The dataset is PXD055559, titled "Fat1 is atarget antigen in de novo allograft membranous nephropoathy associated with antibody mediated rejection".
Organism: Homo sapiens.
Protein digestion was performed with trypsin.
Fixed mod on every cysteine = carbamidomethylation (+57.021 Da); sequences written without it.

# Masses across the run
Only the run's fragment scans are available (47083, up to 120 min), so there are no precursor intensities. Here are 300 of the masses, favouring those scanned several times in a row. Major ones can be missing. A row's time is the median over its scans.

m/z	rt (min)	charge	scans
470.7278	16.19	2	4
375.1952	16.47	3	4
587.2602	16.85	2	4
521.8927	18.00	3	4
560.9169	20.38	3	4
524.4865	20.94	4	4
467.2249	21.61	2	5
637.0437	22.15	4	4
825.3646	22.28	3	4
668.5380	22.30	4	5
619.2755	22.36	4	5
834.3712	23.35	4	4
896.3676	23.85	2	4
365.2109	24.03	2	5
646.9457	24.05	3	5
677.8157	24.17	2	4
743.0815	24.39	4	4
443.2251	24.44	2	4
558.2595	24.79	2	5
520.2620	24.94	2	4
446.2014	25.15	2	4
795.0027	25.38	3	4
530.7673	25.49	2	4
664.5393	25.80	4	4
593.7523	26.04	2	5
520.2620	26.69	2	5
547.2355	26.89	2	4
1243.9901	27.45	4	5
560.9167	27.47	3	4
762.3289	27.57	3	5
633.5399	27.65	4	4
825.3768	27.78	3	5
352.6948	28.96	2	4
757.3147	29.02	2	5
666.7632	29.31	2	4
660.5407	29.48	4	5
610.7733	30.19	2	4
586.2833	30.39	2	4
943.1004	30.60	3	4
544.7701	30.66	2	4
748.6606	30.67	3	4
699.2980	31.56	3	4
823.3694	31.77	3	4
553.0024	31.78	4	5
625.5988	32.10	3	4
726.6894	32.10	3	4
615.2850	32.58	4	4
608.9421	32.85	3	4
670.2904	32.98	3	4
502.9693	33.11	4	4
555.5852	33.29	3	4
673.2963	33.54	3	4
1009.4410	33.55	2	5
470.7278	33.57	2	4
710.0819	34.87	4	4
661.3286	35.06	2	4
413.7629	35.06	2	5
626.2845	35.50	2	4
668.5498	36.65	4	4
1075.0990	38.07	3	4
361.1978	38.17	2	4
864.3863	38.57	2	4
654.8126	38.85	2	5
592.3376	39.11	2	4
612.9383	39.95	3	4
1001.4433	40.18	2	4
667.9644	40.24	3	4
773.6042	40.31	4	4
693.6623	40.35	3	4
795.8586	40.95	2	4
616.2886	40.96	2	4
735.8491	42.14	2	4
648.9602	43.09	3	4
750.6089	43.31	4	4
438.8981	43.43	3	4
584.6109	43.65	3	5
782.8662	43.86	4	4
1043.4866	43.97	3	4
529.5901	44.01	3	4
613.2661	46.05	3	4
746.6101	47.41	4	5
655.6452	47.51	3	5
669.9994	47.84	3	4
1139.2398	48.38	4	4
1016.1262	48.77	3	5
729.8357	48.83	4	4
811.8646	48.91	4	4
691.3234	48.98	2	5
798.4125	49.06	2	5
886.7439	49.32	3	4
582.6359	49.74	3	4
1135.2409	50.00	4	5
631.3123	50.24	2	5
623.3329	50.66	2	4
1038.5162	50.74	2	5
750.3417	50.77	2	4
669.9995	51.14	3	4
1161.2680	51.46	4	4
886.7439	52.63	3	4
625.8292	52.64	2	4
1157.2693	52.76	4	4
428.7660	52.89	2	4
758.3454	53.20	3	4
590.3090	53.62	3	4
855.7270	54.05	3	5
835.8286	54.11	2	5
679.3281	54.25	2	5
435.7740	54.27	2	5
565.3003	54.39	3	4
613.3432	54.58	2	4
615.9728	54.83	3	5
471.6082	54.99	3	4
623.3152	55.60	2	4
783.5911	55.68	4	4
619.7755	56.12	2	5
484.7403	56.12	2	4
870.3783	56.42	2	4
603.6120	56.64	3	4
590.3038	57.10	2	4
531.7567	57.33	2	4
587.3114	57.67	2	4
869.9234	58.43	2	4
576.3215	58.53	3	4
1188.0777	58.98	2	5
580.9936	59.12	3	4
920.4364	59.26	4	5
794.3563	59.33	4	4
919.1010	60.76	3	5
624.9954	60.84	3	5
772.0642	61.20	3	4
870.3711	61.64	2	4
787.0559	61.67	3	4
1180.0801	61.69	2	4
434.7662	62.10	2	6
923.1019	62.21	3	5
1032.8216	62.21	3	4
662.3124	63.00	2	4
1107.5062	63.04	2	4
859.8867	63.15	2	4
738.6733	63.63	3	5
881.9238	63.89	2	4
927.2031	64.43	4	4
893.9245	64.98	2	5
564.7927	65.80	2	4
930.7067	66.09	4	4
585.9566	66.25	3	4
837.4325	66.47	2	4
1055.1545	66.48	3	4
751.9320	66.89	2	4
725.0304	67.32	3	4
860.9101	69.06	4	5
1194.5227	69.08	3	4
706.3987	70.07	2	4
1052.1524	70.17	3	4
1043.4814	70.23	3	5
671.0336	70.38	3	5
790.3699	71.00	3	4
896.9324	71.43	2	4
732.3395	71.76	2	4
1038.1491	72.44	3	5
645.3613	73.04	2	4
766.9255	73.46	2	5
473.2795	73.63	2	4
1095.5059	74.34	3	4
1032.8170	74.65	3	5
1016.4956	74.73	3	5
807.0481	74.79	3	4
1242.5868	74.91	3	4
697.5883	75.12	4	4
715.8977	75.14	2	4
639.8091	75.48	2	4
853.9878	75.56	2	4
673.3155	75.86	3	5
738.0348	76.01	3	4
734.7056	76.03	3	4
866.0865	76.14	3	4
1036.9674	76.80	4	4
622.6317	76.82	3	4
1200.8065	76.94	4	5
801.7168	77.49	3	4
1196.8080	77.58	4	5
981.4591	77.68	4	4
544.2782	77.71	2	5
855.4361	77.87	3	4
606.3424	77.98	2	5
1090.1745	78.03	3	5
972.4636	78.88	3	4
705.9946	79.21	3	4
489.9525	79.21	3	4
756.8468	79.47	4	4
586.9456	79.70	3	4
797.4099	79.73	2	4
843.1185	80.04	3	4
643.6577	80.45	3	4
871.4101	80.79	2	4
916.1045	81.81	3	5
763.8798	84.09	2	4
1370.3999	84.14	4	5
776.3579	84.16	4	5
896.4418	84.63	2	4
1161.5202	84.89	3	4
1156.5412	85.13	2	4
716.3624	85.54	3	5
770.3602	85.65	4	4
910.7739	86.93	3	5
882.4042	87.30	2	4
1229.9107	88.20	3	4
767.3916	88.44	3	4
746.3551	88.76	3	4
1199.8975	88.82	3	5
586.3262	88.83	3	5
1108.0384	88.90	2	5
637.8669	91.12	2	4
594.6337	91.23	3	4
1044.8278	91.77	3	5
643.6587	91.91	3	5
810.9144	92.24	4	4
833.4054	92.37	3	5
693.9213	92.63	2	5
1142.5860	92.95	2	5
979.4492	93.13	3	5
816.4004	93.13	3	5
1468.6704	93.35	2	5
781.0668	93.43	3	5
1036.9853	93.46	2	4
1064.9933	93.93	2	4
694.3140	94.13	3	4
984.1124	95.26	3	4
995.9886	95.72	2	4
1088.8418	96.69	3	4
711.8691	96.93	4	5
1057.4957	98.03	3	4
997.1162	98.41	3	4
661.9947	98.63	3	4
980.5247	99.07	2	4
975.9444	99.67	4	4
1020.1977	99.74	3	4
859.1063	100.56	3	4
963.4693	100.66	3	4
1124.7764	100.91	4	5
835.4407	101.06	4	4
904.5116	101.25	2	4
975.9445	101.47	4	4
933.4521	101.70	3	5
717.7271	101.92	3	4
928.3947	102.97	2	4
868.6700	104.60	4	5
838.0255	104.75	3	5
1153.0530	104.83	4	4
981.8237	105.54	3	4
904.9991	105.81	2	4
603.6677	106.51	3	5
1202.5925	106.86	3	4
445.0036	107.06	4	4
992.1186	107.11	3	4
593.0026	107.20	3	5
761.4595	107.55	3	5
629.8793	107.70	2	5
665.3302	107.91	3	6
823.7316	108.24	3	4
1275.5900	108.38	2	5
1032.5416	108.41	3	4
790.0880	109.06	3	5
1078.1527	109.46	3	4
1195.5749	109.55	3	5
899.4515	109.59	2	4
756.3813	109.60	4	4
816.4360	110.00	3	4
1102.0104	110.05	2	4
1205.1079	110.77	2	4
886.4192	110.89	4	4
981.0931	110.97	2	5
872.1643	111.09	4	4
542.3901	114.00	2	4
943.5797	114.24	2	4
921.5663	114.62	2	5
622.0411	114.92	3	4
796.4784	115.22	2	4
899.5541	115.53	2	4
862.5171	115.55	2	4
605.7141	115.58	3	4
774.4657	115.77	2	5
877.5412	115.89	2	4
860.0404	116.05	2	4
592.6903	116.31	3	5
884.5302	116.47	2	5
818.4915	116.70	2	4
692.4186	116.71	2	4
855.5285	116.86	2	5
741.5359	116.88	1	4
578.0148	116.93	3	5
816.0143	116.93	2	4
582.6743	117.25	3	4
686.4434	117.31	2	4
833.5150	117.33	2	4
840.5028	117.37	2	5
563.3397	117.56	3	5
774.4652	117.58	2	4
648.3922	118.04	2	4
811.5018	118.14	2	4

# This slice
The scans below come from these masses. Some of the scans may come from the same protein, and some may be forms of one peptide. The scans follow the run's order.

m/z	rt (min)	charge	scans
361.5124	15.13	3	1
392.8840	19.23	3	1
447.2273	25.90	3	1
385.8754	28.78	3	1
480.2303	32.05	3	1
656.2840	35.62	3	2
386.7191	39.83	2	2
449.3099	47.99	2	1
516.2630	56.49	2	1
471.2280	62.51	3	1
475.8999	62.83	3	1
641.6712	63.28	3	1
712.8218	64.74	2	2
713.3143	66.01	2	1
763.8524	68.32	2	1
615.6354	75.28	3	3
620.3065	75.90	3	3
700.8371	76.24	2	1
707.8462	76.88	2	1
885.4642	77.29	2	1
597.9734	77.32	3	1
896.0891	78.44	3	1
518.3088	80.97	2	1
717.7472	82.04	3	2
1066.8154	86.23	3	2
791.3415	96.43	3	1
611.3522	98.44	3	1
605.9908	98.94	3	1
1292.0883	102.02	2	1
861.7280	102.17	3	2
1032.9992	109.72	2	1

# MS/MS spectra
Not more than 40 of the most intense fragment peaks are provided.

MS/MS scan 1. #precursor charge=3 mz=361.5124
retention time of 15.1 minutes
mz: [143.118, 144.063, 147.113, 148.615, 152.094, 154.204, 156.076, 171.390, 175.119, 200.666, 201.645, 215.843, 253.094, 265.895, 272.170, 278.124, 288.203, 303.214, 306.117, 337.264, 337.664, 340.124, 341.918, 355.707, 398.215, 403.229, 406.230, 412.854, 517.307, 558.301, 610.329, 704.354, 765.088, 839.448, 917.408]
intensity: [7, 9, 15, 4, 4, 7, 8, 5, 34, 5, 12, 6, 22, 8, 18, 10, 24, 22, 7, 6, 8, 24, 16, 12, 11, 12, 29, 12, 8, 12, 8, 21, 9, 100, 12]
Assigned peaks:
175.119 → y1
303.214 → y2
201.645 → y3^2+
517.307 → y4
253.094 → b2
340.124 → b3
Leading candidate: HDSPEDVKR
Estimated probability: 99%
Alternative assignments: none close
From: Stress-induced-phosphoprotein 1 (STIP1, P31948)

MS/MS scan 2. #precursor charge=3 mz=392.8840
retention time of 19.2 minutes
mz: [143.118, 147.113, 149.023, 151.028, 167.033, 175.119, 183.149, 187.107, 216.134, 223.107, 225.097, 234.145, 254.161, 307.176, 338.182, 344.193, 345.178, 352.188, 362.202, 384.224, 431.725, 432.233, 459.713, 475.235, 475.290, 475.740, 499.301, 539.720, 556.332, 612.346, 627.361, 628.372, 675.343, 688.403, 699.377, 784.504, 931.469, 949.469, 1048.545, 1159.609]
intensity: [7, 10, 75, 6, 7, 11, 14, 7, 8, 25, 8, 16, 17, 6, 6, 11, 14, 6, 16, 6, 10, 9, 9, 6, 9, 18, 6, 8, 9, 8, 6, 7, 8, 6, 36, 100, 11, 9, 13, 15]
Assigned peaks:
147.113 → y1
234.145 → y2
362.202 → y3
475.290 → y4
612.346 → y5
699.377 → y6
431.725 → y7^2+
949.469 → y8
475.235 → y8^2+
1048.545 → y9
216.134 → y2-H2O
344.193 → y3-H2O
345.178 → y3-NH3
931.469 → y8-H2O
338.182 → int. SHI
Leading candidate: KVSYSHIQSK
Estimated probability: 99%
Alternative assignments: none close
From: Microtubule-associated protein 4 (MAP4, P27816)

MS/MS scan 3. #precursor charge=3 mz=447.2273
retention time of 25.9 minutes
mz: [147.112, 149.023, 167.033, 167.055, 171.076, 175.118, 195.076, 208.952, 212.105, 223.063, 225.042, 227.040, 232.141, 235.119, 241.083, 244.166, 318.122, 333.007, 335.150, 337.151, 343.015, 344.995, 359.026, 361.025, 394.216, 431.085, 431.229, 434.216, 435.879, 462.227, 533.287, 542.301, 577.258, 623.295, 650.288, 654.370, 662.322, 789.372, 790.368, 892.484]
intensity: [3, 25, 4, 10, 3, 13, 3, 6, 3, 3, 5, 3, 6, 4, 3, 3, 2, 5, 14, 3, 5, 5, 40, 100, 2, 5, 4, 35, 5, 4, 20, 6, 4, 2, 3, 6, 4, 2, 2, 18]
Assigned peaks:
175.118 → y1
335.150 → y2
434.216 → y3
533.287 → y4
662.322 → y5
318.122 → y2-NH3
789.372 → b6-H2O
790.368 → b6-NH3
Leading candidate: KKYEEEVVCR
Estimated probability: 99%
Alternative assignments: none close
From: Keratin, type II cuticular Hb4 (KRT84, Q9NSB2) (or a close relative), a common contaminant

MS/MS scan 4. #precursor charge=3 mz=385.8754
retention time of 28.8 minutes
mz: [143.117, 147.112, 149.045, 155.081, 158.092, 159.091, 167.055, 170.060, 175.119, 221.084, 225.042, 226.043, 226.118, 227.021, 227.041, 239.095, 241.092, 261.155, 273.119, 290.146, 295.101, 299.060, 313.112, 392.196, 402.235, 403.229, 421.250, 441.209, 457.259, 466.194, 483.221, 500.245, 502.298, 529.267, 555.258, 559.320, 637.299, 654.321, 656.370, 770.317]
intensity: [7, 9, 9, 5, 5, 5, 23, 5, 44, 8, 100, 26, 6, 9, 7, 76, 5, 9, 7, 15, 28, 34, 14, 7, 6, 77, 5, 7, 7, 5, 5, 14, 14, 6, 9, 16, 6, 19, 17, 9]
Assigned peaks:
175.119 → y1
290.146 → y2
403.229 → y3
502.298 → y4
559.320 → y5
656.370 → y6
457.259 → y8^2+
500.245 → b4
654.321 → b6
158.092 → y1-NH3
273.119 → y2-NH3
483.221 → b4-NH3
637.299 → b6-NH3
Leading candidate: NQK(me)DPGVLDR
Estimated probability: 75%
Alternative assignments: NQKD(me)PGVLDR, 15%
These differ only in where the modification sits.
From: Protein S100-A11 (S100A11, P31949)

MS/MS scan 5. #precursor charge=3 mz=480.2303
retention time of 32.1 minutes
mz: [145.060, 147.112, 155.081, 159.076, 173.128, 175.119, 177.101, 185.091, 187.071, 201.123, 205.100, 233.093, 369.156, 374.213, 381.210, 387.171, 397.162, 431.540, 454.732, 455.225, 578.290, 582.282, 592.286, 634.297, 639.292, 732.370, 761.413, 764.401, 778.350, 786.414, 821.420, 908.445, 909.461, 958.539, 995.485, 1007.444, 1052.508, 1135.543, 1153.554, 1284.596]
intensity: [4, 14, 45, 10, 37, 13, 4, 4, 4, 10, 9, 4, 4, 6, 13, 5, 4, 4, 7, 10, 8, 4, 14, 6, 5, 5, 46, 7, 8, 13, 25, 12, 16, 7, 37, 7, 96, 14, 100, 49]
Assigned peaks: none
Leading candidate: no peptide assigned

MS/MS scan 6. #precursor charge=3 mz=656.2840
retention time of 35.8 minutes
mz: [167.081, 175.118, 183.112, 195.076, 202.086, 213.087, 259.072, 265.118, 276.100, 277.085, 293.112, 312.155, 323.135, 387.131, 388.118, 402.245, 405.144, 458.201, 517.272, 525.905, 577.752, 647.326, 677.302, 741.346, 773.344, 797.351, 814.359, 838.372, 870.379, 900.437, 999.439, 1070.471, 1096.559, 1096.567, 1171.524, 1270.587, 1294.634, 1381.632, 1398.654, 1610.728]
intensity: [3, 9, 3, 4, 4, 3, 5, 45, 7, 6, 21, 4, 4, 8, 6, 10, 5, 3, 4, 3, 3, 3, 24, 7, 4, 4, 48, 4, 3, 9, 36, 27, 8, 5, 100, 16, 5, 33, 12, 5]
Assigned peaks:
175.118 → y1
402.245 → y3
517.272 → y4
677.302 → y5
814.359 → y6
999.439 → y8
1070.471 → y9
1171.524 → y10
1270.587 → y11
1398.654 → y12
773.344 → y13^2+
293.112 → b2
577.752 → y10-NH3^2+
1381.632 → y12-NH3
741.346 → y13-CH4SO^2+
1610.728 → y14-CH4SO
265.118 → a2
259.072 → int. EM(ox)-H2O
276.100 → int. M(ox)Q
277.085 → int. EM(ox)
387.131 → int. EM(ox)Q-H2O
405.144 → int. EM(ox)Q
Leading candidate: YEEM(ox)QVTAGQHCDNLR
Estimated probability: 99%
Alternative assignments: none close
From: Keratin, type II cuticular Hb4 (KRT84, Q9NSB2) (or a close relative), a common contaminant

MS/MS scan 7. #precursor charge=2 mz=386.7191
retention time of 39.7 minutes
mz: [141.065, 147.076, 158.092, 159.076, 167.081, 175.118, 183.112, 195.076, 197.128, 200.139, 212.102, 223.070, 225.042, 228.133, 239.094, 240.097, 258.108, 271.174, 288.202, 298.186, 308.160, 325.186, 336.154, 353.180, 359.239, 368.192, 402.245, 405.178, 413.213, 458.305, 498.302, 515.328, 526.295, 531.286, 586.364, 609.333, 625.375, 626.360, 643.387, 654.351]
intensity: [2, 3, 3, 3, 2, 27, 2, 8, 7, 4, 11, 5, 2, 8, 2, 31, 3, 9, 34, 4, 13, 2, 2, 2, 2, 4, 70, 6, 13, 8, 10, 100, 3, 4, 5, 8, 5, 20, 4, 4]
Assigned peaks:
175.118 → y1
288.202 → y2
359.239 → y3
458.305 → y4
515.328 → y5
586.364 → y6
258.108 → b3
158.092 → y1-NH3
271.174 → y2-NH3
498.302 → y5-NH3
240.097 → b3-H2O
159.076 → a2
228.133 → int. AGV
Leading candidate: GEAGVALR
Estimated probability: 90%
Alternative assignments: EGAGVALR, 5%
The order of two neighbouring residues is in doubt.
From: Tripartite motif-containing protein 72 (TRIM72, Q6ZMU5)

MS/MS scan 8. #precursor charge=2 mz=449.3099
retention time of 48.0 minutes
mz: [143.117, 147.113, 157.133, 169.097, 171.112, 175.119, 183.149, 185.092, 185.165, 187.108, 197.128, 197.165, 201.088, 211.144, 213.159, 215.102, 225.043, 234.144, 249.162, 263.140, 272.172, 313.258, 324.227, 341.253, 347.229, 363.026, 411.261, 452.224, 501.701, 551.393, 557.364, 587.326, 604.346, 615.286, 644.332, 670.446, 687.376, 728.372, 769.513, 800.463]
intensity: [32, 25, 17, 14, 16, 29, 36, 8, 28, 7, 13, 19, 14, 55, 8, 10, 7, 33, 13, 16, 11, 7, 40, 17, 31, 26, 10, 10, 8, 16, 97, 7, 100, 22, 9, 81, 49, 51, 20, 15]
Assigned peaks:
147.113 → y1
234.144 → y2
347.229 → y3
557.364 → y5
670.446 → y6
769.513 → y7
341.253 → b3
551.393 → b5
211.144 → b2-NH3
324.227 → b3-NH3
313.258 → a3
185.165 → int. VI-CO
213.159 → int. VI
411.261 → int. PIIS
Leading candidate: KVIPIISK
Estimated probability: 99%
Alternative assignments: none close
From: Formin-binding protein 1-like (FNBP1L, Q5T0N5)

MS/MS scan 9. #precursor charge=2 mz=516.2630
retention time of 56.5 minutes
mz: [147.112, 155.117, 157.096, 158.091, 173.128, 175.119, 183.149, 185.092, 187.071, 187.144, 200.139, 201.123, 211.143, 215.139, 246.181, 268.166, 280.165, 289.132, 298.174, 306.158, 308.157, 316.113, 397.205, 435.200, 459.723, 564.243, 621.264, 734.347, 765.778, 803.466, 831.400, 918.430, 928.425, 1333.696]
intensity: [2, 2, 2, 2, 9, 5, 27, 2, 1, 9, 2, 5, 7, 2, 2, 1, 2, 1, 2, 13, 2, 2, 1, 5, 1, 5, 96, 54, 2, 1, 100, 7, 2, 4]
Assigned peaks:
175.119 → y1
306.158 → y2
435.200 → y3
564.243 → y4
621.264 → y5
734.347 → y6
831.400 → y7
918.430 → y8
459.723 → y8^2+
201.123 → b2
298.174 → b3
158.091 → y1-NH3
289.132 → y2-NH3
280.165 → b3-H2O
173.128 → a2
157.096 → int. SP-CO
183.149 → int. PL-CO
185.092 → int. SP
187.071 → int. GE
211.143 → int. PL
268.166 → int. PLG
316.113 → int. GEE
397.205 → int. PLGE
Leading candidate: LSPLGEEMR
Estimated probability: 99%
Alternative assignments: none close
From: Apolipoprotein A-I (APOA1, P02647)

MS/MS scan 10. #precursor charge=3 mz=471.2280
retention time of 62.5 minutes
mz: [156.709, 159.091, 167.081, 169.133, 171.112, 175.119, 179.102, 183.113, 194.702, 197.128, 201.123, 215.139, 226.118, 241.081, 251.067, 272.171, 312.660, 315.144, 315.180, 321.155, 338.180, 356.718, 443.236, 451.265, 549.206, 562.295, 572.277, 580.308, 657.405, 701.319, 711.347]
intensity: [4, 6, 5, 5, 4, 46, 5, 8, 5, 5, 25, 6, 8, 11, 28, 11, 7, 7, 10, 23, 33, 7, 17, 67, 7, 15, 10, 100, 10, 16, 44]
Assigned peaks:
175.119 → y1
338.180 → y2
451.265 → y3
580.308 → y4
711.347 → y5
315.180 → b2
443.236 → b3
572.277 → b4
701.319 → b5
321.155 → y2-NH3
562.295 → y4-H2O
315.144 → int. WQ
159.091 → immonium W
Leading candidate: KWQEEMELYR
Estimated probability: 99%
Alternative assignments: none close
From: Apolipoprotein A-I (APOA1, P02647)

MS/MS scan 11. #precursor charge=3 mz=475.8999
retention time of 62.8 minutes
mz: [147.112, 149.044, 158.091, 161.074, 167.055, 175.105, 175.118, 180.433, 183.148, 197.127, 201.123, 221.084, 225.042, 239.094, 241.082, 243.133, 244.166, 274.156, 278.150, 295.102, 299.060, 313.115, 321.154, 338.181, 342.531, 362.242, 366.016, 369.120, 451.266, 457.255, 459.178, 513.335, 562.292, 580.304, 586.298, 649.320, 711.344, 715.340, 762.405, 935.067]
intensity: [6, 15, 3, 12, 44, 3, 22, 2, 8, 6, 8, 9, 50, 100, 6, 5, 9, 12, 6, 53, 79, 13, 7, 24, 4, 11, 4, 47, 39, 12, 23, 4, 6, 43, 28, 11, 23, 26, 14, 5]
Relative to scan 10, the neutral mass is about 14.02 Da heavier. Shared peaks include that scan's y1, y2, y3, y4 and y5. Shifted by that mass: that scan's b3 to 457.255, b4 to 586.298, b5 to 715.340.
Assigned peaks:
175.118 → y1
338.181 → y2
451.266 → y3
580.304 → y4
711.344 → y5
457.255 → b3
586.298 → b4
715.340 → b5
158.091 → y1-NH3
321.154 → y2-NH3
562.292 → y4-H2O
Leading candidate: K(me)WQEEMELYR
Estimated probability: 85%
Alternative assignments: anything else, 15%
From: Apolipoprotein A-I (APOA1, P02647)

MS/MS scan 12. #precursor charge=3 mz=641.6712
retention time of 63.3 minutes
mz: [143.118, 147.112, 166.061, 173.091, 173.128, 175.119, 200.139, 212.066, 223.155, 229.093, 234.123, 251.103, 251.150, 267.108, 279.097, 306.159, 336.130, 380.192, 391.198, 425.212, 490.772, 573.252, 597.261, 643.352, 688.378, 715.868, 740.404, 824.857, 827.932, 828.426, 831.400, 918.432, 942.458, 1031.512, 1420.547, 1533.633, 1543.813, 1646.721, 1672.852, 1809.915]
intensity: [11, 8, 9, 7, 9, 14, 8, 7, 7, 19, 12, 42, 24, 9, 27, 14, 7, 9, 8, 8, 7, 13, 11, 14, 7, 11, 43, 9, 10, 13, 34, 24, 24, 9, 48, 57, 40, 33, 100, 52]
Against scan 9, the neutral mass is about 891.48 Da heavier. Recurring here: that scan's y1, y2, y7 and y8.
Assigned peaks:
175.119 → y1
306.159 → y2
831.400 → y7
918.432 → y8
1031.512 → y9
715.868 → y12^2+
1543.813 → y13
1672.852 → y14
1809.915 → y15
251.150 → b2
380.192 → b3
827.932 → y14-H2O^2+
223.155 → a2
267.108 → int. HE
828.426 → y14-H2O^2+ 13C
Leading candidate: LHELQEK(me)LSPLGEEMR
Estimated probability: 75%
Alternative assignments: LHELQE(me)KLSPLGEEMR, 15%
These differ only in where the modification sits.
From: Apolipoprotein A-I (APOA1, P02647)

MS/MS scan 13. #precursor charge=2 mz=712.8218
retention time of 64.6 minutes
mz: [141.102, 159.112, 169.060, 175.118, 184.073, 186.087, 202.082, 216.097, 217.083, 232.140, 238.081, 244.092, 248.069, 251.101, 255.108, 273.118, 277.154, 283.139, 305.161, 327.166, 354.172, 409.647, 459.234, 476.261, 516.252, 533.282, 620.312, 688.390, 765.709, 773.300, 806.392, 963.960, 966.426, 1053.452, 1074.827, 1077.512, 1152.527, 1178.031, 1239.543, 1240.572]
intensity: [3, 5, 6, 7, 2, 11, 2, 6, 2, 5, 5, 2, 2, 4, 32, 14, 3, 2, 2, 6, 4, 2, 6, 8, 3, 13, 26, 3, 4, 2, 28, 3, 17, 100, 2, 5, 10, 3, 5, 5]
Assigned peaks:
175.118 → y1
476.261 → y4
533.282 → y5
620.312 → y6
806.392 → y7
966.426 → y8
1053.452 → y9
1152.527 → y10
1239.543 → y11
186.087 → b2
273.118 → b3
305.161 → y2-NH3
459.234 → y4-NH3
516.252 → y5-NH3
169.060 → b2-NH3
255.108 → b3-H2O
354.172 → b4-H2O
184.073 → int. NS-H2O
202.082 → int. NS
248.069 → int. SC
Leading candidate: ANSVSCWSGPGFR
Estimated probability: 99%
Alternative assignments: none close
From: Keratin, type II cuticular Hb4 (KRT84, Q9NSB2) (or a close relative), a common contaminant

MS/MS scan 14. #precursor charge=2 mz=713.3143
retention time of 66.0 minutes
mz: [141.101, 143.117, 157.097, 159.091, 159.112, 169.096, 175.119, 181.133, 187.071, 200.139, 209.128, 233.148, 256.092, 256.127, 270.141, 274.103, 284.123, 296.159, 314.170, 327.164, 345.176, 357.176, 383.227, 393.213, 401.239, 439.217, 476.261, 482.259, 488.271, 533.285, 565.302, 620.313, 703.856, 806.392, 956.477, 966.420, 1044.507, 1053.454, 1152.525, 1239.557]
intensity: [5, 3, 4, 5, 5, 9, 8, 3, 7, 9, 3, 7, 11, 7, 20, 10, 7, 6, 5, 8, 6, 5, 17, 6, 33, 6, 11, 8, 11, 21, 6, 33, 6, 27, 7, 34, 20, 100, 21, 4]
Compared with scan 13, the neutral mass is about 0.98 Da heavier. The peaks in common include that scan's y4, y5, y6, y7, y8, y9, y10 and y11. Shifted by that mass: scan 13's b2 to 187.071, b3 to 274.103.
Assigned peaks:
175.119 → y1
476.261 → y4
533.285 → y5
620.313 → y6
806.392 → y7
966.420 → y8
1053.454 → y9
1152.525 → y10
1239.557 → y11
187.071 → b2
274.103 → b3
256.092 → b3-H2O
159.091 → immonium W
Leading candidate: AN(deam)SVSCWSGPGFR
Estimated probability: 95%
Alternative assignments: none close
From: Keratin, type II cuticular Hb4 (KRT84, Q9NSB2) (or a close relative), a common contaminant

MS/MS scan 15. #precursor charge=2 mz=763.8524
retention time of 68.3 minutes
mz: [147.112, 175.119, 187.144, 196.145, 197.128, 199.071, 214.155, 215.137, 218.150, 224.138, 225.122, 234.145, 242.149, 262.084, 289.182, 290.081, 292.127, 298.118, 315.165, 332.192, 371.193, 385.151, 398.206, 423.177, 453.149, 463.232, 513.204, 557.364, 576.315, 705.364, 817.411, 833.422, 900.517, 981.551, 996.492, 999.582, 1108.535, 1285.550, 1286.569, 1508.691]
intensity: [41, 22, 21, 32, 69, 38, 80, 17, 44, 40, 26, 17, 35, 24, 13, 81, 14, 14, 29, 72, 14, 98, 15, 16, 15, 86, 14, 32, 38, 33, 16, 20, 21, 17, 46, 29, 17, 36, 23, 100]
Assigned peaks:
147.112 → y1
218.150 → y2
332.192 → y3
463.232 → y4
576.315 → y5
705.364 → y6
833.422 → y7
996.492 → y8
1285.550 → y10
242.149 → b2
315.165 → y3-NH3
224.138 → b2-H2O
225.122 → b2-NH3
385.151 → b3-NH3
513.204 → b4-H2O
214.155 → a2
262.084 → int. CE-CO
290.081 → int. CE
292.127 → int. YQ
371.193 → int. QEL
Leading candidate: QLCEYQELMNAK
Estimated probability: 99%
Alternative assignments: none close
From: Keratin, type II cuticular Hb4 (KRT84, Q9NSB2) (or a close relative), a common contaminant

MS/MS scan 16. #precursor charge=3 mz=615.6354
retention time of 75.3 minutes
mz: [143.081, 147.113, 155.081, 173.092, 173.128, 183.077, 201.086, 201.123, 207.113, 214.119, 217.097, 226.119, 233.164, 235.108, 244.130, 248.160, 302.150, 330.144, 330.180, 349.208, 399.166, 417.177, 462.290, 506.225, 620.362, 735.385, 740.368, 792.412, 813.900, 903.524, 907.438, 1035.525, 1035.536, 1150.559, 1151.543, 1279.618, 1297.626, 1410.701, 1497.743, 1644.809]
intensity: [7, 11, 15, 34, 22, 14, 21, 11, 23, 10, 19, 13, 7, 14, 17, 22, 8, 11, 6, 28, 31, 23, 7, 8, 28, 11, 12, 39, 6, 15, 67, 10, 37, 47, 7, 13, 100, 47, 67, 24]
Assigned peaks:
147.113 → y1
248.160 → y2
349.208 → y3
462.290 → y4
620.362 → y6
735.385 → y7
792.412 → y8
907.438 → y9
1035.536 → y10
1150.559 → y11
1297.626 → y12
1410.701 → y13
1497.743 → y14
1644.809 → y15
201.086 → b2
1279.618 → y12-H2O
740.368 → y14-H2O^2+
813.900 → y15-H2O^2+
183.077 → b2-H2O
330.144 → b3-H2O
417.177 → b4-H2O
173.092 → a2
173.128 → int. SL-CO
201.123 → int. SL
207.113 → int. FS-CO
217.097 → int. FS-H2O
235.108 → int. FS
244.130 → int. DK
506.225 → int. FDKD
Leading candidate: EAFSLFDKDGDGTITTK
Estimated probability: 99%
Alternative assignments: none close
From: Calmodulin-1 (CALM1, P0DP23)

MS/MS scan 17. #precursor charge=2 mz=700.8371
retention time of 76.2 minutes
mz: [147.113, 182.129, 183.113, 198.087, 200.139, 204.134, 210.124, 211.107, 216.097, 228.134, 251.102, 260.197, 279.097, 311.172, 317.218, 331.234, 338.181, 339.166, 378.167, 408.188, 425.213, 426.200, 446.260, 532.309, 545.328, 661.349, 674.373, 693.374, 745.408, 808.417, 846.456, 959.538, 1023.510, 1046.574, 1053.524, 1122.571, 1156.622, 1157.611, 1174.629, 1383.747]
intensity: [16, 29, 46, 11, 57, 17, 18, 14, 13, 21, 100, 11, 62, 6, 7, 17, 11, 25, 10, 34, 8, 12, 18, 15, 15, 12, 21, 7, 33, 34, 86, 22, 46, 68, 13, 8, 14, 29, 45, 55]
Assigned peaks:
147.113 → y1
204.134 → y2
317.218 → y3
532.309 → y6
661.349 → y7
808.417 → y8
1023.510 → y10
1122.571 → y11
279.097 → b2
378.167 → b3
251.102 → a2
198.087 → int. GSA-H2O
216.097 → int. GSA
Leading candidate: DYVSQFEGSALGK
Estimated probability: 99%
Alternative assignments: none close
From: Apolipoprotein A-I (APOA1, P02647)

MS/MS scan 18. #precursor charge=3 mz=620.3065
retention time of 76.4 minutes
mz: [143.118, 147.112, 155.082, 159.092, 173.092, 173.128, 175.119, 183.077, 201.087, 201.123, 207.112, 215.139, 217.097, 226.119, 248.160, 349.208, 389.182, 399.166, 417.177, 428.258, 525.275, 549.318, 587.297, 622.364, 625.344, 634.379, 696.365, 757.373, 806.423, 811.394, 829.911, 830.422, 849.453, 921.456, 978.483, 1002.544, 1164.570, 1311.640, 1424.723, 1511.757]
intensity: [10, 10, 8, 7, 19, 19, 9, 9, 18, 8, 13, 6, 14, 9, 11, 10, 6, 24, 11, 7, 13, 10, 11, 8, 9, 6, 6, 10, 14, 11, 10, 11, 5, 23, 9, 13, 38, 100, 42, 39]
Assigned peaks: none
Leading candidate: unknown

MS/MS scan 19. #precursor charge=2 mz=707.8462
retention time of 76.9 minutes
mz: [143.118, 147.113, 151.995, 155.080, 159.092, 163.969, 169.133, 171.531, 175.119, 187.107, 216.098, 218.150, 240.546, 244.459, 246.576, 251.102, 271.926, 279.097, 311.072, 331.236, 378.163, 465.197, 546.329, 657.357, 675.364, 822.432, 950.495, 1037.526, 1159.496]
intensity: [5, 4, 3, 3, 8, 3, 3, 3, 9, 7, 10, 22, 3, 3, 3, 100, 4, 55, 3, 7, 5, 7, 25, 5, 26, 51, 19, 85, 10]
Assigned peaks: none
Leading candidate: not identified

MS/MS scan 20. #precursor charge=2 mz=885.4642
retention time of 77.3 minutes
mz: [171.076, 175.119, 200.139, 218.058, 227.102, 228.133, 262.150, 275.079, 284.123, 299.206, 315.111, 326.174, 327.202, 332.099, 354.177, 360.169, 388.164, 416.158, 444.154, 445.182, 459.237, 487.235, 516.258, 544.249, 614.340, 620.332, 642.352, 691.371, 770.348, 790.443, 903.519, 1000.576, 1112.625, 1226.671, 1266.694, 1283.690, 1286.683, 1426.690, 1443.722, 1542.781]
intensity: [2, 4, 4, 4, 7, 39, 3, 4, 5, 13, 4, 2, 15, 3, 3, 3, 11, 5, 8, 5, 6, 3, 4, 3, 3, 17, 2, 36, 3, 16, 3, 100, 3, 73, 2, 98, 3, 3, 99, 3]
Assigned peaks:
175.119 → y1
262.150 → y2
620.332 → y6
691.371 → y7
790.443 → y8
903.519 → y9
1000.576 → y10
1226.671 → y12
1283.690 → y13
642.352 → y13^2+
1443.722 → y14
1542.781 → y15
228.133 → b3
327.202 → b4
487.235 → b5
544.249 → b6
770.348 → b8
1426.690 → y14-NH3
200.139 → a3
299.206 → a4
459.237 → a5
516.258 → a6
218.058 → int. CG
227.102 → int. PE
284.123 → int. GPE
315.111 → int. CGP
444.154 → int. CGPE
Leading candidate: GGLVCGPEPLVAGSTLSR
Estimated probability: 99%
Alternative assignments: none close
From: Keratin, type II cuticular Hb4 (KRT84, Q9NSB2) (or a close relative), a common contaminant

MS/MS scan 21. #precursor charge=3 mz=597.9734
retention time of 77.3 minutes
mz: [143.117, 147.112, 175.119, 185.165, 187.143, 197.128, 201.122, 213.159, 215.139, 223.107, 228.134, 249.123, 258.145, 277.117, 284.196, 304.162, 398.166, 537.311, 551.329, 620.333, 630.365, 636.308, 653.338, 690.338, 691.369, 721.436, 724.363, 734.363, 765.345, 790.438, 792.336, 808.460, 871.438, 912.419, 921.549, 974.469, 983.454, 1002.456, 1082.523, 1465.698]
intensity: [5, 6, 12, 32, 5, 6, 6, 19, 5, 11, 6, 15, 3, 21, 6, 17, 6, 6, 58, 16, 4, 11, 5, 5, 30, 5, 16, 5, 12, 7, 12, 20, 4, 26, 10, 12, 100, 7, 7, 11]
Assigned peaks:
175.119 → y1
620.333 → y6
691.369 → y7
790.438 → y8
653.338 → y13^2+
1465.698 → y14
228.134 → b3
792.336 → b8
1002.456 → b10
974.469 → a10
284.196 → int. LVA
Leading candidate: GGLVCGPEPLVAGSTLSR, carrying a sodium ion in place of a proton (+21.982 Da) at an undetermined site
Estimated probability: 40%
Alternative assignments: anything else, 60%
From: Keratin, type II cuticular Hb4 (KRT84, Q9NSB2) (or a close relative), a common contaminant, if the peptide is right

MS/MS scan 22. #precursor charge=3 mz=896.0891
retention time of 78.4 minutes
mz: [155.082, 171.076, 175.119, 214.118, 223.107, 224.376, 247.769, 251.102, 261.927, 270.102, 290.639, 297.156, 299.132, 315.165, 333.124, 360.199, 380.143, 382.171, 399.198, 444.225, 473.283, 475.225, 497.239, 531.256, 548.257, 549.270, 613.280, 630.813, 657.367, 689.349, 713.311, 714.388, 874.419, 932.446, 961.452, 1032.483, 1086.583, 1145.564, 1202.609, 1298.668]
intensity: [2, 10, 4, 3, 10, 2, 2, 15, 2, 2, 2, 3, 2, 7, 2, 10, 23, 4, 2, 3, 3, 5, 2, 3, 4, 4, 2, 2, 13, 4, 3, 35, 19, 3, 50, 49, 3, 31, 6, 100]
Assigned peaks:
175.119 → y1
360.199 → y4
473.283 → y5
657.367 → y7
714.388 → y8
874.419 → y9
961.452 → y10
1032.483 → y11
1145.564 → y12
214.118 → b3
315.165 → b4
549.270 → b6
297.156 → b4-H2O
444.225 → b5-H2O
531.256 → b6-H2O
155.082 → int. GP
333.124 → int. CAT
Leading candidate: GGVTFSGSSSVCATSGVLASCGPSLGGAR
Estimated probability: 90%
Alternative assignments: none close
From: Keratin, type II cuticular Hb4 (KRT84, Q9NSB2) (or a close relative), a common contaminant

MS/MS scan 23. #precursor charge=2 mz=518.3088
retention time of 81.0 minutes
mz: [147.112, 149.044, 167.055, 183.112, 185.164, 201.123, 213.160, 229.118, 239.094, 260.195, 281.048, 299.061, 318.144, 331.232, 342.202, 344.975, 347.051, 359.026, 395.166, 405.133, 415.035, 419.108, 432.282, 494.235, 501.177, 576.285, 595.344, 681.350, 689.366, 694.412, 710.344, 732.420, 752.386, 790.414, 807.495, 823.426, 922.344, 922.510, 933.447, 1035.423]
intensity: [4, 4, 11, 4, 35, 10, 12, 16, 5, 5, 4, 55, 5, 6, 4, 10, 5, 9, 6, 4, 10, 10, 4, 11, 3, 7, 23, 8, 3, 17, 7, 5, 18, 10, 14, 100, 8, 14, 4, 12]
Assigned peaks:
147.112 → y1
260.195 → y2
331.232 → y3
432.282 → y4
595.344 → y5
694.412 → y6
807.495 → y7
229.118 → b2
342.202 → b3
201.123 → a2
Leading candidate: LDLVYTALK
Estimated probability: 99%
Alternative assignments: none close
From: Rho family-interacting cell polarization regulator 1 (RIPOR1, Q6ZS17)

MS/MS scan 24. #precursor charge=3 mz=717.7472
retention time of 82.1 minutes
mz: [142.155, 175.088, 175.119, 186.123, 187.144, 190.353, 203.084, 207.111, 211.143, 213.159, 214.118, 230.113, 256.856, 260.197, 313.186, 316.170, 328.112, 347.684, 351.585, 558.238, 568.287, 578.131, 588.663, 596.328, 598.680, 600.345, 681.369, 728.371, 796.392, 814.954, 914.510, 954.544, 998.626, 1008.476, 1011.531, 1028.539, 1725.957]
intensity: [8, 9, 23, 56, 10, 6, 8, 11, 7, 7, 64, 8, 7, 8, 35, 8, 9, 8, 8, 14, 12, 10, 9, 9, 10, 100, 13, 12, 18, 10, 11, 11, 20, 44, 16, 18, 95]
Assigned peaks:
260.197 → y2
187.144 → y3^2+
998.626 → y9
814.954 → y15^2+
1725.957 → y16
214.118 → b2
313.186 → b3
186.123 → a2
211.143 → int. LP
213.159 → int. VL
558.238 → int. PTETE
Leading candidate: NVVLPTETEVAPAK(me)DVTLLK
Estimated probability: 30%
Alternative assignments: NVVLPTETEVAPAKD(me)VTLLK, 5%; anything else, 65%
These differ only in where the modification sits.
From: Microtubule-associated protein 4 (MAP4, P27816), if the peptide is right

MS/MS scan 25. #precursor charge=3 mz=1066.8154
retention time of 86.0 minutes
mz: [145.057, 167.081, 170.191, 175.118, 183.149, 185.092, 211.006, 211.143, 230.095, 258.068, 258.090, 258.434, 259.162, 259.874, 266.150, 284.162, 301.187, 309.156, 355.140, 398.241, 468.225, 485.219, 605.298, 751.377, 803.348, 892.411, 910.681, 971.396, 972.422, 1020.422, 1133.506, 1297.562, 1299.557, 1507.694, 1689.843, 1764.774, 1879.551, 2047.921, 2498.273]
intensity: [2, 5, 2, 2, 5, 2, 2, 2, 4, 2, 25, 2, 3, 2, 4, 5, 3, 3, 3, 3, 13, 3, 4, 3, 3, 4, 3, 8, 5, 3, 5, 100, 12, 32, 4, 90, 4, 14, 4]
Assigned peaks:
175.118 → y1
971.396 → y10
1297.562 → y13
1507.694 → y15
1764.774 → y17
2047.921 → y20
605.298 → b6
892.411 → b9
803.348 → b8-H2O
1133.506 → b11-H2O
167.081 → int. PS-H2O
183.149 → int. PL-CO
185.092 → int. PS
211.143 → int. PL
230.095 → int. PC-CO
258.090 → int. PC
266.150 → int. VPS-H2O
284.162 → int. VPS
355.140 → int. PCP
468.225 → int. PCPL
Leading candidate: SGSM(ox)LISEACVPSVPCPLPTQGGFSSCSGGR
Estimated probability: 90%
Alternative assignments: none close
From: Keratin, type II cuticular Hb4 (KRT84, Q9NSB2) (or a close relative), a common contaminant

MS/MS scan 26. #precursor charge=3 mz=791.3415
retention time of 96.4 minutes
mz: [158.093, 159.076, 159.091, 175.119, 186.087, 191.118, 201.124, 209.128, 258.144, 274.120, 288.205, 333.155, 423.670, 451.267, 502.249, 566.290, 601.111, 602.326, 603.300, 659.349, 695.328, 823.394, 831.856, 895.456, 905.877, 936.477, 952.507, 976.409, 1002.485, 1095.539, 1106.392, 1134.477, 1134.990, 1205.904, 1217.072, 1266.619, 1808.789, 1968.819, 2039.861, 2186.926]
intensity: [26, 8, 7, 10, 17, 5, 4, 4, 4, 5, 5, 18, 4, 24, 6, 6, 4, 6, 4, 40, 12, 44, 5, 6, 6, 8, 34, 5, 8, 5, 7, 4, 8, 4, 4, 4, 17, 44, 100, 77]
Assigned peaks:
175.119 → y1
288.205 → y2
451.267 → y3
566.290 → y4
695.328 → y5
823.394 → y6
936.477 → y7
1266.619 → y11
1808.789 → y15
1968.819 → y16
2039.861 → y17
2186.926 → y18
186.087 → b2
333.155 → b3
1106.392 → b9
976.409 → y16-NH3^2+
158.093 → a2
159.076 → int. TG
Leading candidate: NAFACFDEEATGTIQEDYLR, carrying a sodium ion in place of a proton (+21.982 Da) at an undetermined site
Estimated probability: 90%
Alternative assignments: none close
From: Myosin regulatory light chain 12A (MYL12A, P19105) (or a close relative)

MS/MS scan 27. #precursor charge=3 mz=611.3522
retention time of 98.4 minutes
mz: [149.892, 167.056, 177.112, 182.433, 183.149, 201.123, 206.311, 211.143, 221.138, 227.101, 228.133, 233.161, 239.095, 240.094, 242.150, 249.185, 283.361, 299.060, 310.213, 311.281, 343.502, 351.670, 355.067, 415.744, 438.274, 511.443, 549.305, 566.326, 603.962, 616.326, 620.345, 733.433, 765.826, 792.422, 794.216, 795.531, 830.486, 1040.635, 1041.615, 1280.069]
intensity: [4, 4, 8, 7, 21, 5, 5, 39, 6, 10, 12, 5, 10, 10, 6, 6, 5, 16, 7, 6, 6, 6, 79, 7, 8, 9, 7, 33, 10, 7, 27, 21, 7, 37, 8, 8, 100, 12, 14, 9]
Assigned peaks:
620.345 → y5
733.433 → y6
830.486 → y7
415.744 → y7^2+
1040.635 → y9
211.143 → b2
310.213 → b3
438.274 → b4
566.326 → b5
792.422 → b7
549.305 → b5-NH3
183.149 → a2
227.101 → int. PE
228.133 → int. VQ
242.150 → int. IQ
Leading candidate: PLVQQPEPLPIQVAFR
Estimated probability: 99%
Alternative assignments: none close
From: Rho family-interacting cell polarization regulator 1 (RIPOR1, Q6ZS17)

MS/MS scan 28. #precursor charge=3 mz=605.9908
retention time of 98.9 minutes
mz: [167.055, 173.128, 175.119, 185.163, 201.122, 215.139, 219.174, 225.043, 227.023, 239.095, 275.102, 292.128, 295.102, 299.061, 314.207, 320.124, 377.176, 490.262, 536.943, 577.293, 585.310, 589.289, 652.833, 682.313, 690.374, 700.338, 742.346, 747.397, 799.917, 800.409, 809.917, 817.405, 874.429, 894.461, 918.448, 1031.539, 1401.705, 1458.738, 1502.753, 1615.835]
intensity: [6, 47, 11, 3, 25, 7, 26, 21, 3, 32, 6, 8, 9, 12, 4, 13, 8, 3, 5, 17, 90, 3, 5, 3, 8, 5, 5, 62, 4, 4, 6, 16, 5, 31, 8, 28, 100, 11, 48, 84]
Assigned peaks:
175.119 → y1
585.310 → y5
700.338 → y6
652.833 → y11^2+
1401.705 → y12
1502.753 → y13
1615.835 → y14
201.122 → b2
314.207 → b3
799.917 → y14-NH3^2+
173.128 → a2
215.139 → int. LT
Leading candidate: SLLTPLNLEIDPNAQR and a sodium ion in place of a proton (+21.982 Da), position not fixed by the fragments
Estimated probability: 40%
Alternative assignments: anything else, 60%
From: Keratin, type II cuticular Hb4 (KRT84, Q9NSB2) (or a close relative), a common contaminant, if the peptide is right

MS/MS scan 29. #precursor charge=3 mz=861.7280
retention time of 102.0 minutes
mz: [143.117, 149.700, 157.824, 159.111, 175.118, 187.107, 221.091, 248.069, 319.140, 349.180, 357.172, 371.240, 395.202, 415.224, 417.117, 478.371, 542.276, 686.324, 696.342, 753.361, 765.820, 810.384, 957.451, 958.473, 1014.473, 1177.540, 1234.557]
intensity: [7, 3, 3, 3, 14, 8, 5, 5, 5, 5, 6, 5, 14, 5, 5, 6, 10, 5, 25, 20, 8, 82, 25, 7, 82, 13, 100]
Assigned peaks:
175.118 → y1
395.202 → y3
696.342 → y6
753.361 → y7
810.384 → y8
957.451 → y9
1014.473 → y10
1177.540 → y11
1234.557 → y12
221.091 → int. GY
248.069 → int. SC
319.140 → int. GFGG
Leading candidate: ADSCVGLGFGAGSGIGYGFGGPGFGYR
Estimated probability: 90%
Alternative assignments: none close
From: Keratin, type II cuticular Hb4 (KRT84, Q9NSB2) (or a close relative), a common contaminant

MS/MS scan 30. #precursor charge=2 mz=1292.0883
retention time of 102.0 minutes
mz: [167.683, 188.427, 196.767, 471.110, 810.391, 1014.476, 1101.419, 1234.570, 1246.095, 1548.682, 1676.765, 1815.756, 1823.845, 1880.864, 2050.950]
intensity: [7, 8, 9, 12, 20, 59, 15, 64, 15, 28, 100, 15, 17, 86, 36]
Same neutral mass as scan 29, at another charge and at about the same time. The peaks in common include that scan's y8, y10 and y12.
Assigned peaks:
810.391 → y8
1014.476 → y10
1234.570 → y12
1676.765 → y18
1823.845 → y19
1880.864 → y20
2050.950 → y22
Leading candidate: ADSCVGLGFGAGSGIGYGFGGPGFGYR
Estimated probability: 90%
Alternative assignments: none close
From: Keratin, type II cuticular Hb4 (KRT84, Q9NSB2) (or a close relative), a common contaminant

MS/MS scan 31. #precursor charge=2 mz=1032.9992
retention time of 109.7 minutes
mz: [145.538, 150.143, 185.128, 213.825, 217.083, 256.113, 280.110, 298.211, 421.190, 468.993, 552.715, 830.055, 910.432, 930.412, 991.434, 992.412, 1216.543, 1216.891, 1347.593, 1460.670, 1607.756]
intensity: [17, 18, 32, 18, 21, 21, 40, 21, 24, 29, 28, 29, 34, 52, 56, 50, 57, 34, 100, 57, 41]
Assigned peaks:
991.434 → y8
1347.593 → y11
1460.670 → y12
1607.756 → y13
185.128 → b2
298.211 → b3
421.190 → int. LCF
Leading candidate: ALLCFLDQLEDEDVQTR
Estimated probability: 90%
Alternative assignments: none close
From: Rho family-interacting cell polarization regulator 1 (RIPOR1, Q6ZS17)

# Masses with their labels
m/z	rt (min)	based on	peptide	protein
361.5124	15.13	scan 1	HDSPEDVKR	STIP1
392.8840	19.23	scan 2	KVSYSHIQSK	MAP4
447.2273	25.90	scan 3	KKYEEEVVCR	KRT84 (or a close relative), a contaminant
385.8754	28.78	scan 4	NQK(me)DPGVLDR (site uncertain)	S100A11
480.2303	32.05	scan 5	unassigned	-
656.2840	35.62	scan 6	YEEM(ox)QVTAGQHCDNLR	KRT84 (or a close relative), a contaminant
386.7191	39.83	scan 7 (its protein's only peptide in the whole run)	GEAGVALR	TRIM72 (rests on one peptide)
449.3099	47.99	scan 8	KVIPIISK	FNBP1L
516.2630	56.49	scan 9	LSPLGEEMR	APOA1
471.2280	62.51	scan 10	KWQEEMELYR	APOA1
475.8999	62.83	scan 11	K(me)WQEEMELYR	APOA1
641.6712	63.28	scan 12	LHELQEK(me)LSPLGEEMR (site uncertain)	APOA1
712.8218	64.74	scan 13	ANSVSCWSGPGFR	KRT84 (or a close relative), a contaminant
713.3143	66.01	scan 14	AN(deam)SVSCWSGPGFR	KRT84 (or a close relative), a contaminant
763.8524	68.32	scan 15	QLCEYQELMNAK	KRT84 (or a close relative), a contaminant
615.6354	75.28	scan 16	EAFSLFDKDGDGTITTK	CALM1
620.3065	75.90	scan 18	unassigned	-
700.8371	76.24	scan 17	DYVSQFEGSALGK	APOA1
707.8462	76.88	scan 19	unassigned	-
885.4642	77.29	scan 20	GGLVCGPEPLVAGSTLSR	KRT84 (or a close relative), a contaminant
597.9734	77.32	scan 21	GGLVCGPEPLVAGSTLSR with a sodium ion in place of a proton (+21.982 Da); the site is not settled (only a guess)	KRT84 (or a close relative), a contaminant, if the peptide is right
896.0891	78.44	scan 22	GGVTFSGSSSVCATSGVLASCGPSLGGAR	KRT84 (or a close relative), a contaminant
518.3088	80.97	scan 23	LDLVYTALK	RIPOR1
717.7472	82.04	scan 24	NVVLPTETEVAPAK(me)DVTLLK (only a guess)	MAP4, if the peptide is right
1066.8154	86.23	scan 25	SGSM(ox)LISEACVPSVPCPLPTQGGFSSCSGGR	KRT84 (or a close relative), a contaminant
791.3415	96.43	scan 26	NAFACFDEEATGTIQEDYLR + a sodium ion in place of a proton (+21.982 Da) (site open)	MYL12A (or a close relative)
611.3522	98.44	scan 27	PLVQQPEPLPIQVAFR	RIPOR1
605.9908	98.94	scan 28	SLLTPLNLEIDPNAQR and a sodium ion in place of a proton (+21.982 Da), position not fixed by the fragments (only a guess)	KRT84 (or a close relative), a contaminant, if the peptide is right
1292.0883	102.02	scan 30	ADSCVGLGFGAGSGIGYGFGGPGFGYR	KRT84 (or a close relative), a contaminant
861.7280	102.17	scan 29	ADSCVGLGFGAGSGIGYGFGGPGFGYR	KRT84 (or a close relative), a contaminant
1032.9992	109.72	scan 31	ALLCFLDQLEDEDVQTR	RIPOR1

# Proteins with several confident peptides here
- Scans 3, 6, 13, 14, 15, 20, 22, 25, 29 and 30: 8 peptides of Keratin, type II cuticular Hb4 (KRT84, Q9NSB2), a common contaminant. These scans cover residues 33-45, 99-125, 251-260, 360-375, 444-455, 492-538 and 553-583 of its 600 residues. Scans 21 and 28 may belong here too.
- Scans 9, 10, 11, 12 and 17: 4 peptides of Apolipoprotein A-I (APOA1, P02647). These scans cover residues 52-64, 131-140 and 158-173 of its 267 residues.
- Scans 23, 27 and 31: 3 peptides of Rho family-interacting cell polarization regulator 1 (RIPOR1, Q6ZS17). These scans cover residues 78-86, 406-421 and 1134-1150 of its 1223 residues.